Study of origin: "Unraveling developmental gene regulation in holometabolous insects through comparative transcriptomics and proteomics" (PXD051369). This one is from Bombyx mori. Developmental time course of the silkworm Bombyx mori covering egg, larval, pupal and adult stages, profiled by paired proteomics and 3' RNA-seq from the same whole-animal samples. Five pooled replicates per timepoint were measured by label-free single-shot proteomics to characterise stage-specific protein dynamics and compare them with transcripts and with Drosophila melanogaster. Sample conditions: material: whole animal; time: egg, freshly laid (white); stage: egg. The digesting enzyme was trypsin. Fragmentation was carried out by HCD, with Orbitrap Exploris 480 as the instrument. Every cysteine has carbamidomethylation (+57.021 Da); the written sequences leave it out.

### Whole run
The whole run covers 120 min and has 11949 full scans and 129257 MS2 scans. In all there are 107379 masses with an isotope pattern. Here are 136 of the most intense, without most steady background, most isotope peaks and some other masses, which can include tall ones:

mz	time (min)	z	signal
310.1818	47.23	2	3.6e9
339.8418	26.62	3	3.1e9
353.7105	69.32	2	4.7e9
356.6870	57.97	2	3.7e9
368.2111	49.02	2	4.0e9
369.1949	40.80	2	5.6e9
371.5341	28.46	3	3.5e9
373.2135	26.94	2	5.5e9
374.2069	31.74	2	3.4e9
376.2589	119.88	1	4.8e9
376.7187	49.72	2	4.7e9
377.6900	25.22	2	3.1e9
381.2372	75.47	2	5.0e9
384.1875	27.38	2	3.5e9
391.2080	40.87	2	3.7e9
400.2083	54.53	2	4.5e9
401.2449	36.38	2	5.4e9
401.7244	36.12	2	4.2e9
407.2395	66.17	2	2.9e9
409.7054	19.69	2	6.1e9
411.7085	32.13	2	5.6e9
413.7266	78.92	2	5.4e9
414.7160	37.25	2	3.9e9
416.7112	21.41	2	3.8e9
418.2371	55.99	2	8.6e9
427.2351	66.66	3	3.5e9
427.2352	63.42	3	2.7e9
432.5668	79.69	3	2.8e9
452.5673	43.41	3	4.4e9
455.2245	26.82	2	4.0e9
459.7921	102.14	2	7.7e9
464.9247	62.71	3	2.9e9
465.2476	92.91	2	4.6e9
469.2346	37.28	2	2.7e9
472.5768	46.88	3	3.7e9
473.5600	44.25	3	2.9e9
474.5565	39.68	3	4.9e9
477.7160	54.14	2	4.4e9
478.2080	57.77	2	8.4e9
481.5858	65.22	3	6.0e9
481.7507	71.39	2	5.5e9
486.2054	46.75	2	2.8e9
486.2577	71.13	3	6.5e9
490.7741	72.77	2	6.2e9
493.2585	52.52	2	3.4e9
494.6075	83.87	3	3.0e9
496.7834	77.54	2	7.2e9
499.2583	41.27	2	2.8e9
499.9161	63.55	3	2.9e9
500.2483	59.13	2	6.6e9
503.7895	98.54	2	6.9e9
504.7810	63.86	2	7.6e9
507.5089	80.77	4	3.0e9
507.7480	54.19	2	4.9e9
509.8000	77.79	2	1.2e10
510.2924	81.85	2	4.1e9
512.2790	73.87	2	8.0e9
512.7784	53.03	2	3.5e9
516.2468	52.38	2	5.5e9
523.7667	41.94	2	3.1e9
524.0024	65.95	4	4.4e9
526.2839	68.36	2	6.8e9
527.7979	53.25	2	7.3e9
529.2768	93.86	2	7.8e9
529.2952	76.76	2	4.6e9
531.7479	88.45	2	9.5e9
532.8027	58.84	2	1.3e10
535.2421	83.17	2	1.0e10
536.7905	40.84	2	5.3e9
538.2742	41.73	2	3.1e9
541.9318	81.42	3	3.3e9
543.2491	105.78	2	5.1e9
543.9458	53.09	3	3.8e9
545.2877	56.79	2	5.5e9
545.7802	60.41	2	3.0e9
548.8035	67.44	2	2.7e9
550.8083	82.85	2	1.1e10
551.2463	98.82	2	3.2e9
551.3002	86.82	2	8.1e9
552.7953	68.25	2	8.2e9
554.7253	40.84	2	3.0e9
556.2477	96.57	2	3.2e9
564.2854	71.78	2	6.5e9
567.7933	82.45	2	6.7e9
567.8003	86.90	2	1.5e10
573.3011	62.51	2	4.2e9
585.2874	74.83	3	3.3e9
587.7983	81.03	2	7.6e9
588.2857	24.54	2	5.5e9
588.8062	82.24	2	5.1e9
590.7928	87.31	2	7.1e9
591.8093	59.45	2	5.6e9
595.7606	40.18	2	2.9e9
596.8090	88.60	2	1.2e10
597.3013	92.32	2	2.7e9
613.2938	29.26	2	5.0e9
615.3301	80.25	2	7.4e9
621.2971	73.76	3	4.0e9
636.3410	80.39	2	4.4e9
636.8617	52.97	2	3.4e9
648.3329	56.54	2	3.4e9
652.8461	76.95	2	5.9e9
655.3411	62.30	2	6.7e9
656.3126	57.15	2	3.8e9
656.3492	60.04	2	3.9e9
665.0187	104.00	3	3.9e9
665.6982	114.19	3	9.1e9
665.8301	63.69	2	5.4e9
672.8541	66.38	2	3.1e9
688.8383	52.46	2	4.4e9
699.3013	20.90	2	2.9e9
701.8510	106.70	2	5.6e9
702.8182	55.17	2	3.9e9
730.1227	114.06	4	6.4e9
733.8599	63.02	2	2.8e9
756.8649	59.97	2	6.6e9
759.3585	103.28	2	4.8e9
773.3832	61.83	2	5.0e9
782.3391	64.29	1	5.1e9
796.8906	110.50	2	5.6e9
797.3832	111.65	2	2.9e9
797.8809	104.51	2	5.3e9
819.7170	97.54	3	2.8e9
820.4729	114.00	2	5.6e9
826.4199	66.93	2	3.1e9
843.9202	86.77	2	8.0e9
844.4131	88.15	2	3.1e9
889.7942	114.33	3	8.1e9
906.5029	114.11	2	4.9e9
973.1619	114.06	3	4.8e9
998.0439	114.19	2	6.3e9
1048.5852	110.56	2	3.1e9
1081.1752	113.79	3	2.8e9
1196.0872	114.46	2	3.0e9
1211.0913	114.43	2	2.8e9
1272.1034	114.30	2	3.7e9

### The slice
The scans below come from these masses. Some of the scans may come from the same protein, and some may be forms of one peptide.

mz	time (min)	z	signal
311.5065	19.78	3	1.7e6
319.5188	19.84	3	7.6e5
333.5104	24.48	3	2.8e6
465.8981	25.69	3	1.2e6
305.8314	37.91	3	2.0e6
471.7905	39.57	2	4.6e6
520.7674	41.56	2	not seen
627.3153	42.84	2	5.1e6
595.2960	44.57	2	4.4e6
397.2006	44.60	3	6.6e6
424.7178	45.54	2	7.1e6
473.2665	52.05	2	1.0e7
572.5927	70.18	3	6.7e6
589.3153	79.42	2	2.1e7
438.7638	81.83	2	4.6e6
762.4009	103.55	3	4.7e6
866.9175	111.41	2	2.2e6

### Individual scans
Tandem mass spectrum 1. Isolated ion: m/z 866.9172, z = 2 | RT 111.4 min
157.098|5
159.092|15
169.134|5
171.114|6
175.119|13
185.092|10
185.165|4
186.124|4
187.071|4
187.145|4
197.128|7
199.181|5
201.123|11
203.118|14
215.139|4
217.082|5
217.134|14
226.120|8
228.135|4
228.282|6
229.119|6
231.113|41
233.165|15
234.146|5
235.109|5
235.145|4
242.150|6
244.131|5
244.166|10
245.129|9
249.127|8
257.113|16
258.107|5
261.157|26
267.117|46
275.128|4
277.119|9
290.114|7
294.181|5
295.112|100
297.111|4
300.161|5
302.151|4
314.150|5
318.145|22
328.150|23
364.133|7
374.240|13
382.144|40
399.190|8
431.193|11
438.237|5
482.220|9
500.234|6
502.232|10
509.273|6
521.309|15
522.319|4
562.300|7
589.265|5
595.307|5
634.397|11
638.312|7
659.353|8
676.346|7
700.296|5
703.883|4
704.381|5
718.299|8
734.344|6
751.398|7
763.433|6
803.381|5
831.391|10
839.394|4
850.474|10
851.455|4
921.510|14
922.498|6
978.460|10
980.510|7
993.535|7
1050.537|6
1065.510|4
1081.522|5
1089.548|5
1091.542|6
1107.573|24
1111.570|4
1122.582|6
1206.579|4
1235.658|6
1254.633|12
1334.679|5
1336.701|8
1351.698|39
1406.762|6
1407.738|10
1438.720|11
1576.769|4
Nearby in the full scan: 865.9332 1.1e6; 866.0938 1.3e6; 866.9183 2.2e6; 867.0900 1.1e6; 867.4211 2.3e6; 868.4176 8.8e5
Ranking:
1) M[Oxidation]FSPFGEASELFLNK (confident, 99%)
Annotation: 295.112 b2 | 267.117 a2 | 231.113 b2-64 | 382.144 b3 | 1351.698 y12 | 261.157 y2 | 1107.573 y10 | 318.145 b3-64 | 521.309 y4 | 921.510 y8 | 374.240 y3 | 1254.633 y11 | 634.397 y5 | 1438.720 y13 | 431.193 int. PFGE | 850.474 y7 | 502.232 int. PFGEA | 364.133 b3-18 | 676.346 y12(2+) | 763.433 y6 | 1050.537 y9 | 589.265 int. PFGEAS | 244.131 y2-17 | 1089.548 y10-18 | 1334.679 y12-17 | 258.107 int. GEA | 302.151 int. PFG

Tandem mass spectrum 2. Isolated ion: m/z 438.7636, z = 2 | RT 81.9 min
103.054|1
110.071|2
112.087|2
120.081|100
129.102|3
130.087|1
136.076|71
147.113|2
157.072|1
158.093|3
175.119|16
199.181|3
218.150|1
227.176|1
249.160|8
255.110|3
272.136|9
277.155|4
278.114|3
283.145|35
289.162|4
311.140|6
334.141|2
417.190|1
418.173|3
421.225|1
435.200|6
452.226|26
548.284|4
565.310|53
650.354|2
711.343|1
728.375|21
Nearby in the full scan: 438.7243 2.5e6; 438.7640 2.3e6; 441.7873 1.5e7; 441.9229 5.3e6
Ranking:
1) LLFDAVAK (probable, 90%)
Annotation: 120.081 imm F | 199.181 a2 | 129.102 y1-18 | 147.113 y1 | 650.354 y6 | 334.141 int. FDA | 130.087 y1-17 | 218.150 y2 | 227.176 b2

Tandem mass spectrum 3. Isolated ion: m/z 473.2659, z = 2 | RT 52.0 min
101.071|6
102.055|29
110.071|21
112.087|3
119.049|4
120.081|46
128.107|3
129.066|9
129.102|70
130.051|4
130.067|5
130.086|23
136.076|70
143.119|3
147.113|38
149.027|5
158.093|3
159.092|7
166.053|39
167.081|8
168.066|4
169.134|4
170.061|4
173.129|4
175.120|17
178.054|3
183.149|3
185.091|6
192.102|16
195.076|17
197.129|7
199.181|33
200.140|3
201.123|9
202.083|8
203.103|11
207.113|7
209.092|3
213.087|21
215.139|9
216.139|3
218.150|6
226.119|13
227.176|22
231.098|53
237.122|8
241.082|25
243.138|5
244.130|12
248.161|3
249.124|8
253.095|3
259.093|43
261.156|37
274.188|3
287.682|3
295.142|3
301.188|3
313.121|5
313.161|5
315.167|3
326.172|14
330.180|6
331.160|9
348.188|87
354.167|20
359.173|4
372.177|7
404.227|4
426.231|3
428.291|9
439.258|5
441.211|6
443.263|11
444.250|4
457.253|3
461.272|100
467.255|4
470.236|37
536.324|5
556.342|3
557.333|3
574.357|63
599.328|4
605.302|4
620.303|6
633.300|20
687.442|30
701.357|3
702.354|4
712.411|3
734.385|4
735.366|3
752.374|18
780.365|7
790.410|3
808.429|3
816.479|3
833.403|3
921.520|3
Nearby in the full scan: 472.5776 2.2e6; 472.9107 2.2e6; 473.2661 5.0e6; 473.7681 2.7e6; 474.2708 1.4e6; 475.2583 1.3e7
Ranking:
1) EEIILSNK (confident, 99%)
Annotation: 461.272 y4 | 348.188 y3 | 129.102 y1-18 | 574.357 y5 | 231.098 a2 | 259.093 b2 | 147.113 y1 | 261.156 y2 | 199.181 int. II-28 | 687.442 y6 | 102.055 a1 | 241.082 b2-18 | 130.086 y1-17 | 227.176 int. II | 354.167 b3-18 | 244.130 y2-17 | 443.263 y4-18 | 201.123 int. LS | 331.160 y3-17 | 202.083 int. SN | 372.177 b3 | 330.180 y3-18 | 467.255 b4-18 | 444.250 y4-17 | 173.129 int. LS-28 | 816.479 y7 | 556.342 y5-18 | 315.167 int. LSN | 557.333 y5-17 | 287.682 y5(2+)

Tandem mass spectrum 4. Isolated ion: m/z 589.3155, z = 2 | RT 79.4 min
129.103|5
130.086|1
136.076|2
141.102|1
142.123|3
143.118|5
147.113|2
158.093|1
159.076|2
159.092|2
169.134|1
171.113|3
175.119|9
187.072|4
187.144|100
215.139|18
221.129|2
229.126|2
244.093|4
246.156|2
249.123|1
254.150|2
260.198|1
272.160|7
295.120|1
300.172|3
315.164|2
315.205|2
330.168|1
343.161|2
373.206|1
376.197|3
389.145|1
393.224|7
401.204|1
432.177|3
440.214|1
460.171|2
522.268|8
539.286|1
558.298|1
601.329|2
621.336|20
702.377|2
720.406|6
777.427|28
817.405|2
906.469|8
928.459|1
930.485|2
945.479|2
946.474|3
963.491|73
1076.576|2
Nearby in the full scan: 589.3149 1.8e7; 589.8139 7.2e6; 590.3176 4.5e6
Ranking:
1) TLGEGVVEFAR (confident, 99%)
Annotation: 187.144 a2 | 963.491 y9 | 777.427 y7 | 621.336 y5 | 215.139 b2 | 175.119 y1 | 522.268 y4 | 906.469 y8 | 272.160 b3 | 393.224 y3 | 720.406 y6 | 143.118 int. LG-28 | 244.093 int. GEG | 187.072 int. GE | 376.197 y3-17 | 171.113 int. LG | 343.161 int. GEGV | 945.479 y9-18 | 246.156 y2 | 254.150 b3-18 | 159.076 int. GE-28 | 1076.576 y10 | 158.093 y1-17 | 373.206 a4 | 401.204 b4 | 539.286 b6-18 | 440.214 b5-18
Further peaks fit a co-eluting peptide: FTLDTPTIDR (2+), giving 249.123 b2 | 601.329 y5 | 702.377 y6 | 817.405 y7 | 930.485 y8

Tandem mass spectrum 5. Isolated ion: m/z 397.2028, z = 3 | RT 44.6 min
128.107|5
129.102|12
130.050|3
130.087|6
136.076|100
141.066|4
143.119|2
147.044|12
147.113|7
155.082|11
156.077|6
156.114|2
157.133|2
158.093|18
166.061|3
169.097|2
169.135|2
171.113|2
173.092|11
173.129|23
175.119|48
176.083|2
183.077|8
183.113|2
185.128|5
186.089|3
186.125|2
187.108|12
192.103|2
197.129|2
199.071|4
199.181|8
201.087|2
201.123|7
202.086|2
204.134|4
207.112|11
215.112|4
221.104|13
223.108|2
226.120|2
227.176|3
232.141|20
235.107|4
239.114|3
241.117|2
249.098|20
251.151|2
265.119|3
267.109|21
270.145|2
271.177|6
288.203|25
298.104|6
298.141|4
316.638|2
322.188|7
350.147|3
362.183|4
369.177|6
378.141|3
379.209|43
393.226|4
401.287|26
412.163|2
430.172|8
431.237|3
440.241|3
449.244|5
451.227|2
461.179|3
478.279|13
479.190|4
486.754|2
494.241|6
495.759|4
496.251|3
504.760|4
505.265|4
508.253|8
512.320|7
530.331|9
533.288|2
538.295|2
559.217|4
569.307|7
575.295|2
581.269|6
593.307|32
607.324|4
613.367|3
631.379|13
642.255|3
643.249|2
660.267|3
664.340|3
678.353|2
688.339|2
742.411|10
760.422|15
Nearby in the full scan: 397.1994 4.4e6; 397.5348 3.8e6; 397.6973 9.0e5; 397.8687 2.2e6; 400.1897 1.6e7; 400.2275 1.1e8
Ranking:
1) YEHETELLR (probable, 90%)
Annotation: 136.076 imm Y | 175.119 y1 | 401.287 y3 | 288.203 y2 | 158.093 y1-17 | 760.422 y6 | 631.379 y5 | 742.411 y6-18 | 530.331 y4 | 430.172 b3 | 512.320 y4-18 | 271.177 y2-17 | 449.244 y7(2+) | 505.265 y8-18(2+)+i | 504.760 y8-18(2+) | 559.217 b4 | 613.367 y5-18 | 265.119 a2 | 642.255 b5-18 | 660.267 b5 | 440.241 y7-18(2+) | 412.163 b3-18
Further peaks fit a co-eluting peptide: EADVFGR (2+), giving 201.087 b2 | 232.141 y2 | 379.209 y3 | 478.279 y4 | 593.307 y5 | 664.340 y6

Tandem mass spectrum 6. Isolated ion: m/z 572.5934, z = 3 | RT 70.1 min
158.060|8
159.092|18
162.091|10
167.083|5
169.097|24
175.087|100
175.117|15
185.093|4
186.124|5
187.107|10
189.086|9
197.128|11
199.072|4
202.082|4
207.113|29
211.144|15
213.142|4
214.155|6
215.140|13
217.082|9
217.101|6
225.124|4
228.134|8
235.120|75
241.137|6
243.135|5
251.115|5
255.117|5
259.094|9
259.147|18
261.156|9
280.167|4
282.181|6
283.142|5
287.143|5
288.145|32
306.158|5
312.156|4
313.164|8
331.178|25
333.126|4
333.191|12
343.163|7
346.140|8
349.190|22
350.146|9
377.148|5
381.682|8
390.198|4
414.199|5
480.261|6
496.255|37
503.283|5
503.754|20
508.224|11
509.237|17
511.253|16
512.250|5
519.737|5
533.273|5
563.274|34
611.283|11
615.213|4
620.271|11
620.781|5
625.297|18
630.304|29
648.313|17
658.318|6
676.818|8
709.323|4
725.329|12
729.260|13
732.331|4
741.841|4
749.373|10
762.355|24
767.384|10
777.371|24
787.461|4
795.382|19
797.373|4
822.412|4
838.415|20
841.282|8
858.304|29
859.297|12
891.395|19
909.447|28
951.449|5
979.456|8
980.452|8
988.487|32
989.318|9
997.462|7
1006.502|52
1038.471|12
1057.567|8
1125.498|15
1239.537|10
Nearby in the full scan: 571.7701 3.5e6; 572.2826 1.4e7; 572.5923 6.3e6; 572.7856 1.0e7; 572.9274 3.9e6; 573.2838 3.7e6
Ranking:
1) FSELNSFEHEYGTR (confident, 99%)
Annotation: 496.255 y4 | 207.113 a2 | 762.355 y6 | 891.395 y7 | 625.297 y5 | 175.117 y1 | 1125.498 y9 | 333.191 y3 | 1038.471 y8 | 620.271 y10(2+) | 1239.537 y10 | 346.140 b3-18 | 676.818 y11(2+) | 381.682 y6(2+) | 217.101 b2-18 | 519.737 y8(2+) | 732.331 y12-18(2+)

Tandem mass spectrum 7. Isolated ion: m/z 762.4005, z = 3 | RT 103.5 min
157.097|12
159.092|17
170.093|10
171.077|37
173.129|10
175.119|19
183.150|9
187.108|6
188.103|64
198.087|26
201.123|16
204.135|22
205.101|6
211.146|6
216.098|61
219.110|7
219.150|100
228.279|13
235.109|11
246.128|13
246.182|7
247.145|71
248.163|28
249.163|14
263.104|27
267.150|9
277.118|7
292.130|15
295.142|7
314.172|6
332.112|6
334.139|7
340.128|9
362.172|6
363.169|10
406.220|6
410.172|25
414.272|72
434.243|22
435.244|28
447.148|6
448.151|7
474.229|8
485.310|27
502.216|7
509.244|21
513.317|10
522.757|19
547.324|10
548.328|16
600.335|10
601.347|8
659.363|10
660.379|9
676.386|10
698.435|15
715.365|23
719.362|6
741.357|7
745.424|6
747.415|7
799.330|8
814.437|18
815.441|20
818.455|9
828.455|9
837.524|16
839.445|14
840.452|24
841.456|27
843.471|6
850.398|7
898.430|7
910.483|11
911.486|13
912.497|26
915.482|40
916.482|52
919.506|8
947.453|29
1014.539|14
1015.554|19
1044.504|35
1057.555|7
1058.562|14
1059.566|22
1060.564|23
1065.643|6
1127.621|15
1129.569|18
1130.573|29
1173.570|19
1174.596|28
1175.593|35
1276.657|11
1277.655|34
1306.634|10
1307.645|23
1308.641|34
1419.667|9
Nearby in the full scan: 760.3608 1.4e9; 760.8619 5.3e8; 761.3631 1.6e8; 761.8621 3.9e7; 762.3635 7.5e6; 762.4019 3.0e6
Ranking:
1) LKDLQGPLFDLPPMEQSEVK isolated at M+1 (likely, 75%)
2) something unlisted (unlikely, 25%)
Annotation: 1044.504 y9 | 947.453 y8 | 522.757 y9(2+) | 1127.621 b10 | 839.445 b15-17(2+) | 660.379 b12-18(2+) | 474.229 y8(2+) | 850.398 y7 | 246.182 y2 | 719.362 y6

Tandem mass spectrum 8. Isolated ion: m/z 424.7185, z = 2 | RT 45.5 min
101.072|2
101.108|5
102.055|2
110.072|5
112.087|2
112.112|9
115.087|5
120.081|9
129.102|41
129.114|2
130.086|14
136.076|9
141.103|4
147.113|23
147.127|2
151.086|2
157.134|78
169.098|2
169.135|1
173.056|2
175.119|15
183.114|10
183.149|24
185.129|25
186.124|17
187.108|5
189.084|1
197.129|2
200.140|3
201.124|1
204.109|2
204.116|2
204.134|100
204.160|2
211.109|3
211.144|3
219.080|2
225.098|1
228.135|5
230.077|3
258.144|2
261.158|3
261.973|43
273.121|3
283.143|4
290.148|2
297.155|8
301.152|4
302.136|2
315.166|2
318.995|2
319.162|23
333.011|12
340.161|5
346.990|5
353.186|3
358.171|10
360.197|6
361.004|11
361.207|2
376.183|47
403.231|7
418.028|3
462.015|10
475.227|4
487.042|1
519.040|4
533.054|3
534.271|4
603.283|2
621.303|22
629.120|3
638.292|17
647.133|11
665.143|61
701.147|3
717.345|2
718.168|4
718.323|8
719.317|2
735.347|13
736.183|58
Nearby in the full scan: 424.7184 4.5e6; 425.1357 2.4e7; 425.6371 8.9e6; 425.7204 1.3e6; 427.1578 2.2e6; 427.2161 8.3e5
Ranking:
1) LNSMLDR (probable, 90%)
Annotation: 621.303 y5 | 175.119 y1 | 735.347 y6 | 297.155 b3-18 | 718.323 y6-17 | 403.231 y3 | 228.135 b2 | 534.271 y4 | 211.109 b2-17 | 200.140 a2 | 273.121 y2-17 | 112.087 imm R-17 | 129.114 imm R | 290.148 y2 | 315.166 b3

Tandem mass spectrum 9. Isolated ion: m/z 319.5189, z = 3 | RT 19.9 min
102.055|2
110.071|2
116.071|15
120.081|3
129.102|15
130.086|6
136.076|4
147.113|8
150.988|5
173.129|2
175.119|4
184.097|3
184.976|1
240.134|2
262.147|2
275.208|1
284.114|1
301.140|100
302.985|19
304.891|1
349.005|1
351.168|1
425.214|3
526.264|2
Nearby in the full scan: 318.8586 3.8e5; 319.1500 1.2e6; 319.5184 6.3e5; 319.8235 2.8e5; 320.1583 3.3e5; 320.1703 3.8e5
Ranking:
1) [Gln->pyro-Glu]-QKEEALKK (probable, 90%)
Annotation: 129.102 y1-18 | 147.113 y1 | 130.086 y1-17 | 102.055 imm E | 240.134 b2 | 275.208 y2 | 351.168 b3-18

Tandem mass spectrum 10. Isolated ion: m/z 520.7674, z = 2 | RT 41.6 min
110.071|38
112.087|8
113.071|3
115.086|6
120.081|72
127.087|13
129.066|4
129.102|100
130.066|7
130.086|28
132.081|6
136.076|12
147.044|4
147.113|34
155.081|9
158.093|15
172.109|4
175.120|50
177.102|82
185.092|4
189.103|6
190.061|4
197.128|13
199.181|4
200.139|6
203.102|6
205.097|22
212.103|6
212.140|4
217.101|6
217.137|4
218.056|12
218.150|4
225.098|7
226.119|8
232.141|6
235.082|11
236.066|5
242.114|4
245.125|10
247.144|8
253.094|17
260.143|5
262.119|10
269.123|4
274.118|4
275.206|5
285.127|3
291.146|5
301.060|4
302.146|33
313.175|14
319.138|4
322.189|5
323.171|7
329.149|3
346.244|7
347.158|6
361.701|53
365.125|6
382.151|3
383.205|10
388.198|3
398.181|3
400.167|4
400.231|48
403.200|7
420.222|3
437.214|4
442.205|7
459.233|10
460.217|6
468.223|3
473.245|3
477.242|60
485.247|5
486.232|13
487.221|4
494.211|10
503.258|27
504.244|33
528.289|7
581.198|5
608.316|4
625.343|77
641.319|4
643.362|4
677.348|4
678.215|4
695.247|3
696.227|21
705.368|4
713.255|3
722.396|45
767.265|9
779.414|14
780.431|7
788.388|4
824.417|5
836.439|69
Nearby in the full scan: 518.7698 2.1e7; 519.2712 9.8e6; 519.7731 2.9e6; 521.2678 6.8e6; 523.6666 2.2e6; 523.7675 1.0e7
Ranking:
1) GFGGPPQPQR (confident, 99%)
Annotation: 177.102 a2 | 625.343 y5 | 120.081 imm F | 836.439 y8 | 361.701 y6(2+) | 175.120 y1 | 400.231 y3 | 722.396 y6 | 205.097 b2 | 158.093 y1-17 | 313.175 y5(2+) | 779.414 y7 | 127.087 int. GP-28 | 262.119 b3 | 383.205 y3-17 | 155.081 int. GP | 226.119 int. PQ | 112.087 imm R-17 | 323.171 int. PPQ | 528.289 y4 | 212.103 int. GGP | 291.146 a4 | 608.316 y5-17 | 705.368 y6-17 | 319.138 b4 | 398.181 b5-18 | 420.222 int. PPQP

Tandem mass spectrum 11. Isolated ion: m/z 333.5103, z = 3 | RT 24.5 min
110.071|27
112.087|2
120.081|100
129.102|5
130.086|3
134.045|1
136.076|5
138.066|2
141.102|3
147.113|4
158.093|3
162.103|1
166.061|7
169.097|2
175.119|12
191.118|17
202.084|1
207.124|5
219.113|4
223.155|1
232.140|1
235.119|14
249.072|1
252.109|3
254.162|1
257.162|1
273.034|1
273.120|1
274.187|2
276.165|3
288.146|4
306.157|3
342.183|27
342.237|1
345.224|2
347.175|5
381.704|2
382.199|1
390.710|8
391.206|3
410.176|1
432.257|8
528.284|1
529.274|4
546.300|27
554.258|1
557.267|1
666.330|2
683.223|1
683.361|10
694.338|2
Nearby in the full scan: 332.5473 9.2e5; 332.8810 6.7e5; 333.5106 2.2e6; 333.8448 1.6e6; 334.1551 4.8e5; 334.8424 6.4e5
Ranking:
1) FAPHNSAVR (confident, 99%)
Annotation: 120.081 imm F | 546.300 y5 | 342.183 y6(2+) | 110.071 imm H | 191.118 a2 | 235.119 int. PH | 175.119 y1 | 683.361 y6 | 432.257 y4 | 390.710 y7(2+) | 207.124 int. PH-28 | 529.274 y5-17 | 219.113 b2 | 252.109 int. HN | 141.102 int. AP-28 | 306.157 int. APH | 158.093 y1-17 | 345.224 y3 | 274.187 y2 | 169.097 int. AP | 112.087 imm R-17 | 381.704 y7-18(2+) | 666.330 y6-17 | 382.199 y7-17(2+) | 273.120 int. NSA | 257.162 y2-17 | 528.284 y5-18 | 410.176 int. HNSA | 202.084 int. NS

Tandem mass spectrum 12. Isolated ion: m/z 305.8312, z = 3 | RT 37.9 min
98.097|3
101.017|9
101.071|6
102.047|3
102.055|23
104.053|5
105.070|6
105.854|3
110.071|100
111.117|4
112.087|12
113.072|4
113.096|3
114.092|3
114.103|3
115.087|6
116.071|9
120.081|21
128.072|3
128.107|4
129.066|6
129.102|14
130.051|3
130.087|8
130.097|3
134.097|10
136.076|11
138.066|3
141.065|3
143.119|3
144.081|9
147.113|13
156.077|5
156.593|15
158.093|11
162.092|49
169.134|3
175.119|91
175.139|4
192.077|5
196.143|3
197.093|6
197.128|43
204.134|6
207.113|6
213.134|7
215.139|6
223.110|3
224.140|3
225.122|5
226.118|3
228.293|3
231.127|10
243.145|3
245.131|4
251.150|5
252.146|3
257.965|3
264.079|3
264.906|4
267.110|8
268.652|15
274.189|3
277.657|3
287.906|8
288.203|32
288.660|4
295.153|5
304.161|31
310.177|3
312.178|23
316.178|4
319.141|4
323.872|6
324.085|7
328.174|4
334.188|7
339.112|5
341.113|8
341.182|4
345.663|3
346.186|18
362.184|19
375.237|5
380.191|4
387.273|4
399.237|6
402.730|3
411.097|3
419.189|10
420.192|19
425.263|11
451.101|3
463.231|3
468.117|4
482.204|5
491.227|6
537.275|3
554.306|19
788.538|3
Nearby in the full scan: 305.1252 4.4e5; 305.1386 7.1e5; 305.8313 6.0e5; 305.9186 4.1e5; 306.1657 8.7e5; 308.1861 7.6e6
Ranking:
1) [Gln->pyro-Glu]-QLHELHR (confident, 99%)
Annotation: 110.071 imm H | 175.119 y1 | 197.128 a2 | 102.055 imm E | 312.178 y2 | 362.184 b3 | 554.306 y4 | 346.186 y5(2+) | 156.593 y2(2+) | 268.652 y4-18(2+) | 112.087 imm R-17 | 158.093 y1-17 | 425.263 y3 | 231.127 y5(3+) | 267.110 int. HE | 334.188 a3 | 213.134 y3(2+) | 207.113 b2-18 | 491.227 b4 | 101.071 imm Q | 225.122 b2 | 295.153 y2-17 | 251.150 int. LH | 380.191 int. LHE | 277.657 y4(2+) | 463.231 a4 | 537.275 y4-17 | 402.730 y6(2+)

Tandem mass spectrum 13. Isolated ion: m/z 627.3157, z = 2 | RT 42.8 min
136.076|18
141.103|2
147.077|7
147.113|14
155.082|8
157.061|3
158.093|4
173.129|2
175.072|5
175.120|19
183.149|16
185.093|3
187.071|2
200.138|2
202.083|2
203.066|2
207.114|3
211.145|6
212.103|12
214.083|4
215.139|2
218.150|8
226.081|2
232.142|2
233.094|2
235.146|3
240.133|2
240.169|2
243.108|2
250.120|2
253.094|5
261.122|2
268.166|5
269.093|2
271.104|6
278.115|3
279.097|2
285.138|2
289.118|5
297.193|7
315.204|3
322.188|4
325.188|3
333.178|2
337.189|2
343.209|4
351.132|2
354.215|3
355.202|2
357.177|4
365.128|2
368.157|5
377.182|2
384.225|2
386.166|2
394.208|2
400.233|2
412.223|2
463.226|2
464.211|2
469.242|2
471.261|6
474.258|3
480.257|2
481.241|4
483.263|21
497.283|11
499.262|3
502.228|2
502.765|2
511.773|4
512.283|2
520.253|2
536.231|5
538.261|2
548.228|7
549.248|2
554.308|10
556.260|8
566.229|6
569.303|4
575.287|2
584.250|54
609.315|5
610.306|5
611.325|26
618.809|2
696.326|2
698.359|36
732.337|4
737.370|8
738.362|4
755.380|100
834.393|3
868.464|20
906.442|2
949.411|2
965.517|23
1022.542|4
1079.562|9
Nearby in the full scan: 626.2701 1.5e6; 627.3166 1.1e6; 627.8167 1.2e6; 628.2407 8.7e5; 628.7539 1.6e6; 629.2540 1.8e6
Ranking:
1) SSGGPLGSGGPGPAR (confident, 99%)
Annotation: 755.380 y9 | 698.359 y8 | 611.325 y7 | 965.517 y11 | 483.263 y11(2+) | 868.464 y10 | 175.120 y1 | 183.149 int. PL-28 | 212.103 int. GGP | 497.283 y5 | 554.308 y6 | 1079.562 y13 | 737.370 y9-18 | 155.082 int. GP | 147.077 a2 | 211.145 int. PL | 271.104 b4-18 | 289.118 b4 | 268.166 int. GPL | 368.157 b5-18 | 175.072 b2 | 1022.542 y12 | 481.241 b6-18 | 511.773 y12(2+) | 343.209 y3 | 214.083 b3-18 | 158.093 y1-17 | 325.188 int. GGPL | 157.061 b2-18 | 474.258 y11-18(2+) | 480.257 y5-17 | 412.223 int. PLGSG | 202.083 int. SGG | 261.122 a4 | 400.233 y4 | 386.166 b5 | 538.261 b7-18 | 618.809 precursor-17(2+) | 502.765 y12-18(2+) | 575.287 y14-17(2+) | 469.242 int. PLGSGG

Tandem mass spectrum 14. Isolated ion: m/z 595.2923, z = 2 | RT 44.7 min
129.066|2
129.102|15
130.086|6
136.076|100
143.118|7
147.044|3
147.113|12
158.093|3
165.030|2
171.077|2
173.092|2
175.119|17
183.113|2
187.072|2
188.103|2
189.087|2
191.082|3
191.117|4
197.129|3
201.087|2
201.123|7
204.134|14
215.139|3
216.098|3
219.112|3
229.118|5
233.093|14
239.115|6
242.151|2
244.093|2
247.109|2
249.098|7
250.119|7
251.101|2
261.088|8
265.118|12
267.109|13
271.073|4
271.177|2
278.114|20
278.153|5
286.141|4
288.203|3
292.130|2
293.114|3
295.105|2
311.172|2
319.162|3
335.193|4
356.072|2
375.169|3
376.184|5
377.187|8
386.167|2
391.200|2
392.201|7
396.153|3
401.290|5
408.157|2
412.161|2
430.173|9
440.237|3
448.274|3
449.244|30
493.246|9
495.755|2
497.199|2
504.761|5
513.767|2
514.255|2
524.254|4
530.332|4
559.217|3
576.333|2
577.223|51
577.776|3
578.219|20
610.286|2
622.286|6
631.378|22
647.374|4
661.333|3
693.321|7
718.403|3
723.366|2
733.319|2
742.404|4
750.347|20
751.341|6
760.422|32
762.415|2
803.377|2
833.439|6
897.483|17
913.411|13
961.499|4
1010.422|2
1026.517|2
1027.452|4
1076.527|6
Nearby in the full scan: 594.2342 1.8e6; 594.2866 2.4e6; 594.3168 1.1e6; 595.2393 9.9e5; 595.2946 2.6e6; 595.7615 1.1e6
The same neutral mass as scan 5, at another charge and at about the same time. Shared peaks include scan 5's b4, y1, y2, y3, y4, y5, y6 and y7(2+).
Ranking:
1) YEHETELLR (probable, 90%)
Annotation: 136.076 imm Y | 760.422 y6 | 449.244 y7(2+) | 631.378 y5 | 175.119 y1 | 897.483 y7 | 265.118 a2 | 430.173 b3 | 504.761 y8-18(2+) | 401.290 y3 | 742.404 y6-18 | 530.332 y4 | 396.153 int. EHE | 440.237 y7-18(2+) | 158.093 y1-17 | 293.114 b2 | 559.217 b4 | 288.203 y2 | 412.161 b3-18 | 513.767 y8(2+) | 271.177 y2-17 | 1026.517 y8 | 497.199 int. EHET
Further peaks fit a co-eluting peptide: IDGADAAQISTK (2+), giving 147.113 y1 | 229.118 b2 | 286.141 b3 | 335.193 y3 | 448.274 y4 | 576.333 y5 | 647.374 y6 | 833.439 y8 | 961.499 y10 | 1076.527 y11

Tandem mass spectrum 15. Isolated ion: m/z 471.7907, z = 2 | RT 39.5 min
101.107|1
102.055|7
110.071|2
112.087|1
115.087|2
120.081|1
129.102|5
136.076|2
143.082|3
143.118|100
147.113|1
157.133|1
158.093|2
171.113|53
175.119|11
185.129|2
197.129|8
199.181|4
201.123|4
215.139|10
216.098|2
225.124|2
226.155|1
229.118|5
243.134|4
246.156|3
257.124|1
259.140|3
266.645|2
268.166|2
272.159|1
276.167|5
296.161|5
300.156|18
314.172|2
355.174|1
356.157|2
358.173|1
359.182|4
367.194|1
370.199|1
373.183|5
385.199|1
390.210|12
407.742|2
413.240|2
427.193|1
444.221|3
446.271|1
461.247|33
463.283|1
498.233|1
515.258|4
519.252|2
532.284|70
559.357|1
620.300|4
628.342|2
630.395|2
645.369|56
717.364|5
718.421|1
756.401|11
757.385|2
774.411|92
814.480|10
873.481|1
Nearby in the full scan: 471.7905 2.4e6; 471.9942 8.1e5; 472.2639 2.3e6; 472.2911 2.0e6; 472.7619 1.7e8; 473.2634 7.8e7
Ranking:
1) KPSALSAIR (probable, 90%)
Annotation: 175.119 y1 | 814.480 y8 | 296.161 b3-17 | 158.093 y1-17 | 407.742 y8(2+) | 630.395 y6 | 112.087 imm R-17 | 226.155 b2 | 463.283 precursor-17(2+) | 367.194 b4-17 | 559.357 y5 | 446.271 y4 | 101.107 a1

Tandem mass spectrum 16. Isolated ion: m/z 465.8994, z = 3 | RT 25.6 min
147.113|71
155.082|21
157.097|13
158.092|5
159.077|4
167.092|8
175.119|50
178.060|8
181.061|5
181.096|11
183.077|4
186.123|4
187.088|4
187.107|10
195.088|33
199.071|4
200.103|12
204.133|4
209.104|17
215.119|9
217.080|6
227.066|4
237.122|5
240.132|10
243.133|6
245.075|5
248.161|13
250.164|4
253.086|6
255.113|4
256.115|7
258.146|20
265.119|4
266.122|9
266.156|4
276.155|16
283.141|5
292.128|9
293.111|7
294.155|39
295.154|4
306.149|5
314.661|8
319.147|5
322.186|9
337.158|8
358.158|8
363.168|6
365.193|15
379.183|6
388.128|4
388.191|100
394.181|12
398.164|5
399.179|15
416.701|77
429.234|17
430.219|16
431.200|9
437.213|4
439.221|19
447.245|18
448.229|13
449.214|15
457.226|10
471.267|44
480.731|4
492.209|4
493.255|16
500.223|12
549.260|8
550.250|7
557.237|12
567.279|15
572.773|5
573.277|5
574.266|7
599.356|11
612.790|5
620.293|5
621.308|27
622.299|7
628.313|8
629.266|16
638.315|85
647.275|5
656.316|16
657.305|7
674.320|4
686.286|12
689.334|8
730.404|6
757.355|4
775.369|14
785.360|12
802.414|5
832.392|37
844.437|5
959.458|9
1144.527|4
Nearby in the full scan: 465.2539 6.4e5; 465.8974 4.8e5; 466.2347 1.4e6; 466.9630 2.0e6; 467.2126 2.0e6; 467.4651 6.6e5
Ranking:
1) GPPGQDNMKPAQR (probable, 90%)
Annotation: 175.119 y1 | 471.267 y4 | 621.308 y11(2+) | 155.082 b2 | 599.356 y5 | 959.458 y8 | 730.404 y6 | 158.092 y1-17 | 844.437 y7 | 612.790 y11-17(2+) | 573.277 y10(2+)+i | 572.773 y10(2+) | 437.213 b5

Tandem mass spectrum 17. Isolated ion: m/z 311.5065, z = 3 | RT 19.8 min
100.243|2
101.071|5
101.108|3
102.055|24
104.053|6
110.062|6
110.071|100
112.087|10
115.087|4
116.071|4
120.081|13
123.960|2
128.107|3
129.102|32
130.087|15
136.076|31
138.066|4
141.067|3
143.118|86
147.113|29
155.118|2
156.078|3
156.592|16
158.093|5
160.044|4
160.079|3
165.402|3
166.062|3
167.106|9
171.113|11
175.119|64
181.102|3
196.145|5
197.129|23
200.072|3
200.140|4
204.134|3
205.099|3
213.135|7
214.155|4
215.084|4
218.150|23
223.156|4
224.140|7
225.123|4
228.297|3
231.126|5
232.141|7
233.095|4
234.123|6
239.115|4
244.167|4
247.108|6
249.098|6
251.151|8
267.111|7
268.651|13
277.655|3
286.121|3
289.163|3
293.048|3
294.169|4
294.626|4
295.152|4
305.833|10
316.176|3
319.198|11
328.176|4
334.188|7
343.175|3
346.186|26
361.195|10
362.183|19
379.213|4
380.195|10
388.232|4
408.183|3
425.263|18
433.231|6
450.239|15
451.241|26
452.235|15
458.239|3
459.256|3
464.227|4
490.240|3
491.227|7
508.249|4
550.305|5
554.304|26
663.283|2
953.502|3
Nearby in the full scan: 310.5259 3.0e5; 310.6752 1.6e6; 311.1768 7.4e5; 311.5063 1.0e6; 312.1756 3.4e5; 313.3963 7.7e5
Compared with scan 12, this peptide measures about 17.03 Da heavier. Shared peaks include scan 12's y1, y2(2+), y3, y3(2+), y4, y4(2+), y5(2+) and y5(3+). Moved by the same mass: scan 12's b3 to 379.213, b4 to 508.249.
Ranking:
1) QLHELHR (confident, 99%)
Annotation: 110.071 imm H | 175.119 y1 | 554.304 y4 | 346.186 y5(2+) | 102.055 imm E | 362.183 b3-17 | 425.263 y3 | 156.592 y2(2+) | 268.651 y4-18(2+) | 305.833 precursor-17(3+) | 112.087 imm R-17 | 361.195 b3-18 | 380.195 int. LHE | 491.227 b4-17 | 213.135 y3(2+) | 224.140 b2-18 | 231.126 y5(3+) | 101.071 a1 | 158.093 y1-17 | 508.249 b4 | 225.123 b2-17 | 295.152 y2-17 | 214.155 a2 | 379.213 b3 | 294.169 y2-18 | 277.655 y4(2+) | 181.102 b3-18(2+) | 490.240 b4-18

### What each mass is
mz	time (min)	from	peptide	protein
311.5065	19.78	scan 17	QLHELHR	SFPQ
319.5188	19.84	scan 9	[Gln->pyro-Glu]-QKEEALKK	SFPQ
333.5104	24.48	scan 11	FAPHNSAVR	SFPQ
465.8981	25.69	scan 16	GPPGQDNMKPAQR	SFPQ
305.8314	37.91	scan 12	[Gln->pyro-Glu]-QLHELHR	SFPQ
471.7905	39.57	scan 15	KPSALSAIR	SFPQ
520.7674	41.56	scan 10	GFGGPPQPQR	SFPQ
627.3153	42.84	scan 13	SSGGPLGSGGPGPAR	SFPQ
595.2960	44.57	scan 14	YEHETELLR	SFPQ
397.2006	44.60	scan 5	YEHETELLR	SFPQ
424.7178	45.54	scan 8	LNSMLDR	SFPQ
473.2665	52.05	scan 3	EEIILSNK	SFPQ
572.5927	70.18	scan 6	FSELNSFEHEYGTR	SFPQ
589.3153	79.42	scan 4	TLGEGVVEFAR	SFPQ
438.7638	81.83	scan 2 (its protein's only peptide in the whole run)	LLFDAVAK	N-acetyltransferase domain-containing protein (A0A8R2G8H8) (rests on one peptide)
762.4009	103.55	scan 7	LKDLQGPLFDLPPMEQSEVK isolated at M+1 (uncertain)	SFPQ, if the peptide is right
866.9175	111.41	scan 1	M[Oxidation]FSPFGEASELFLNK	SFPQ

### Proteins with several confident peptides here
- Scans 1, 3, 4, 5, 6, 8, 9, 10, 11, 12, 13, 14, 15, 16 and 17: 13 peptides of Splicing factor proline-and glutamine-rich (SFPQ, Q0ZAL3). These scans cover residues 14-23, 205-219, 229-249, 293-307, 343-351, 387-406, 458-471, 474-488, 506-514 and 583-589 of its 641 residues. Scan 7 may belong here too.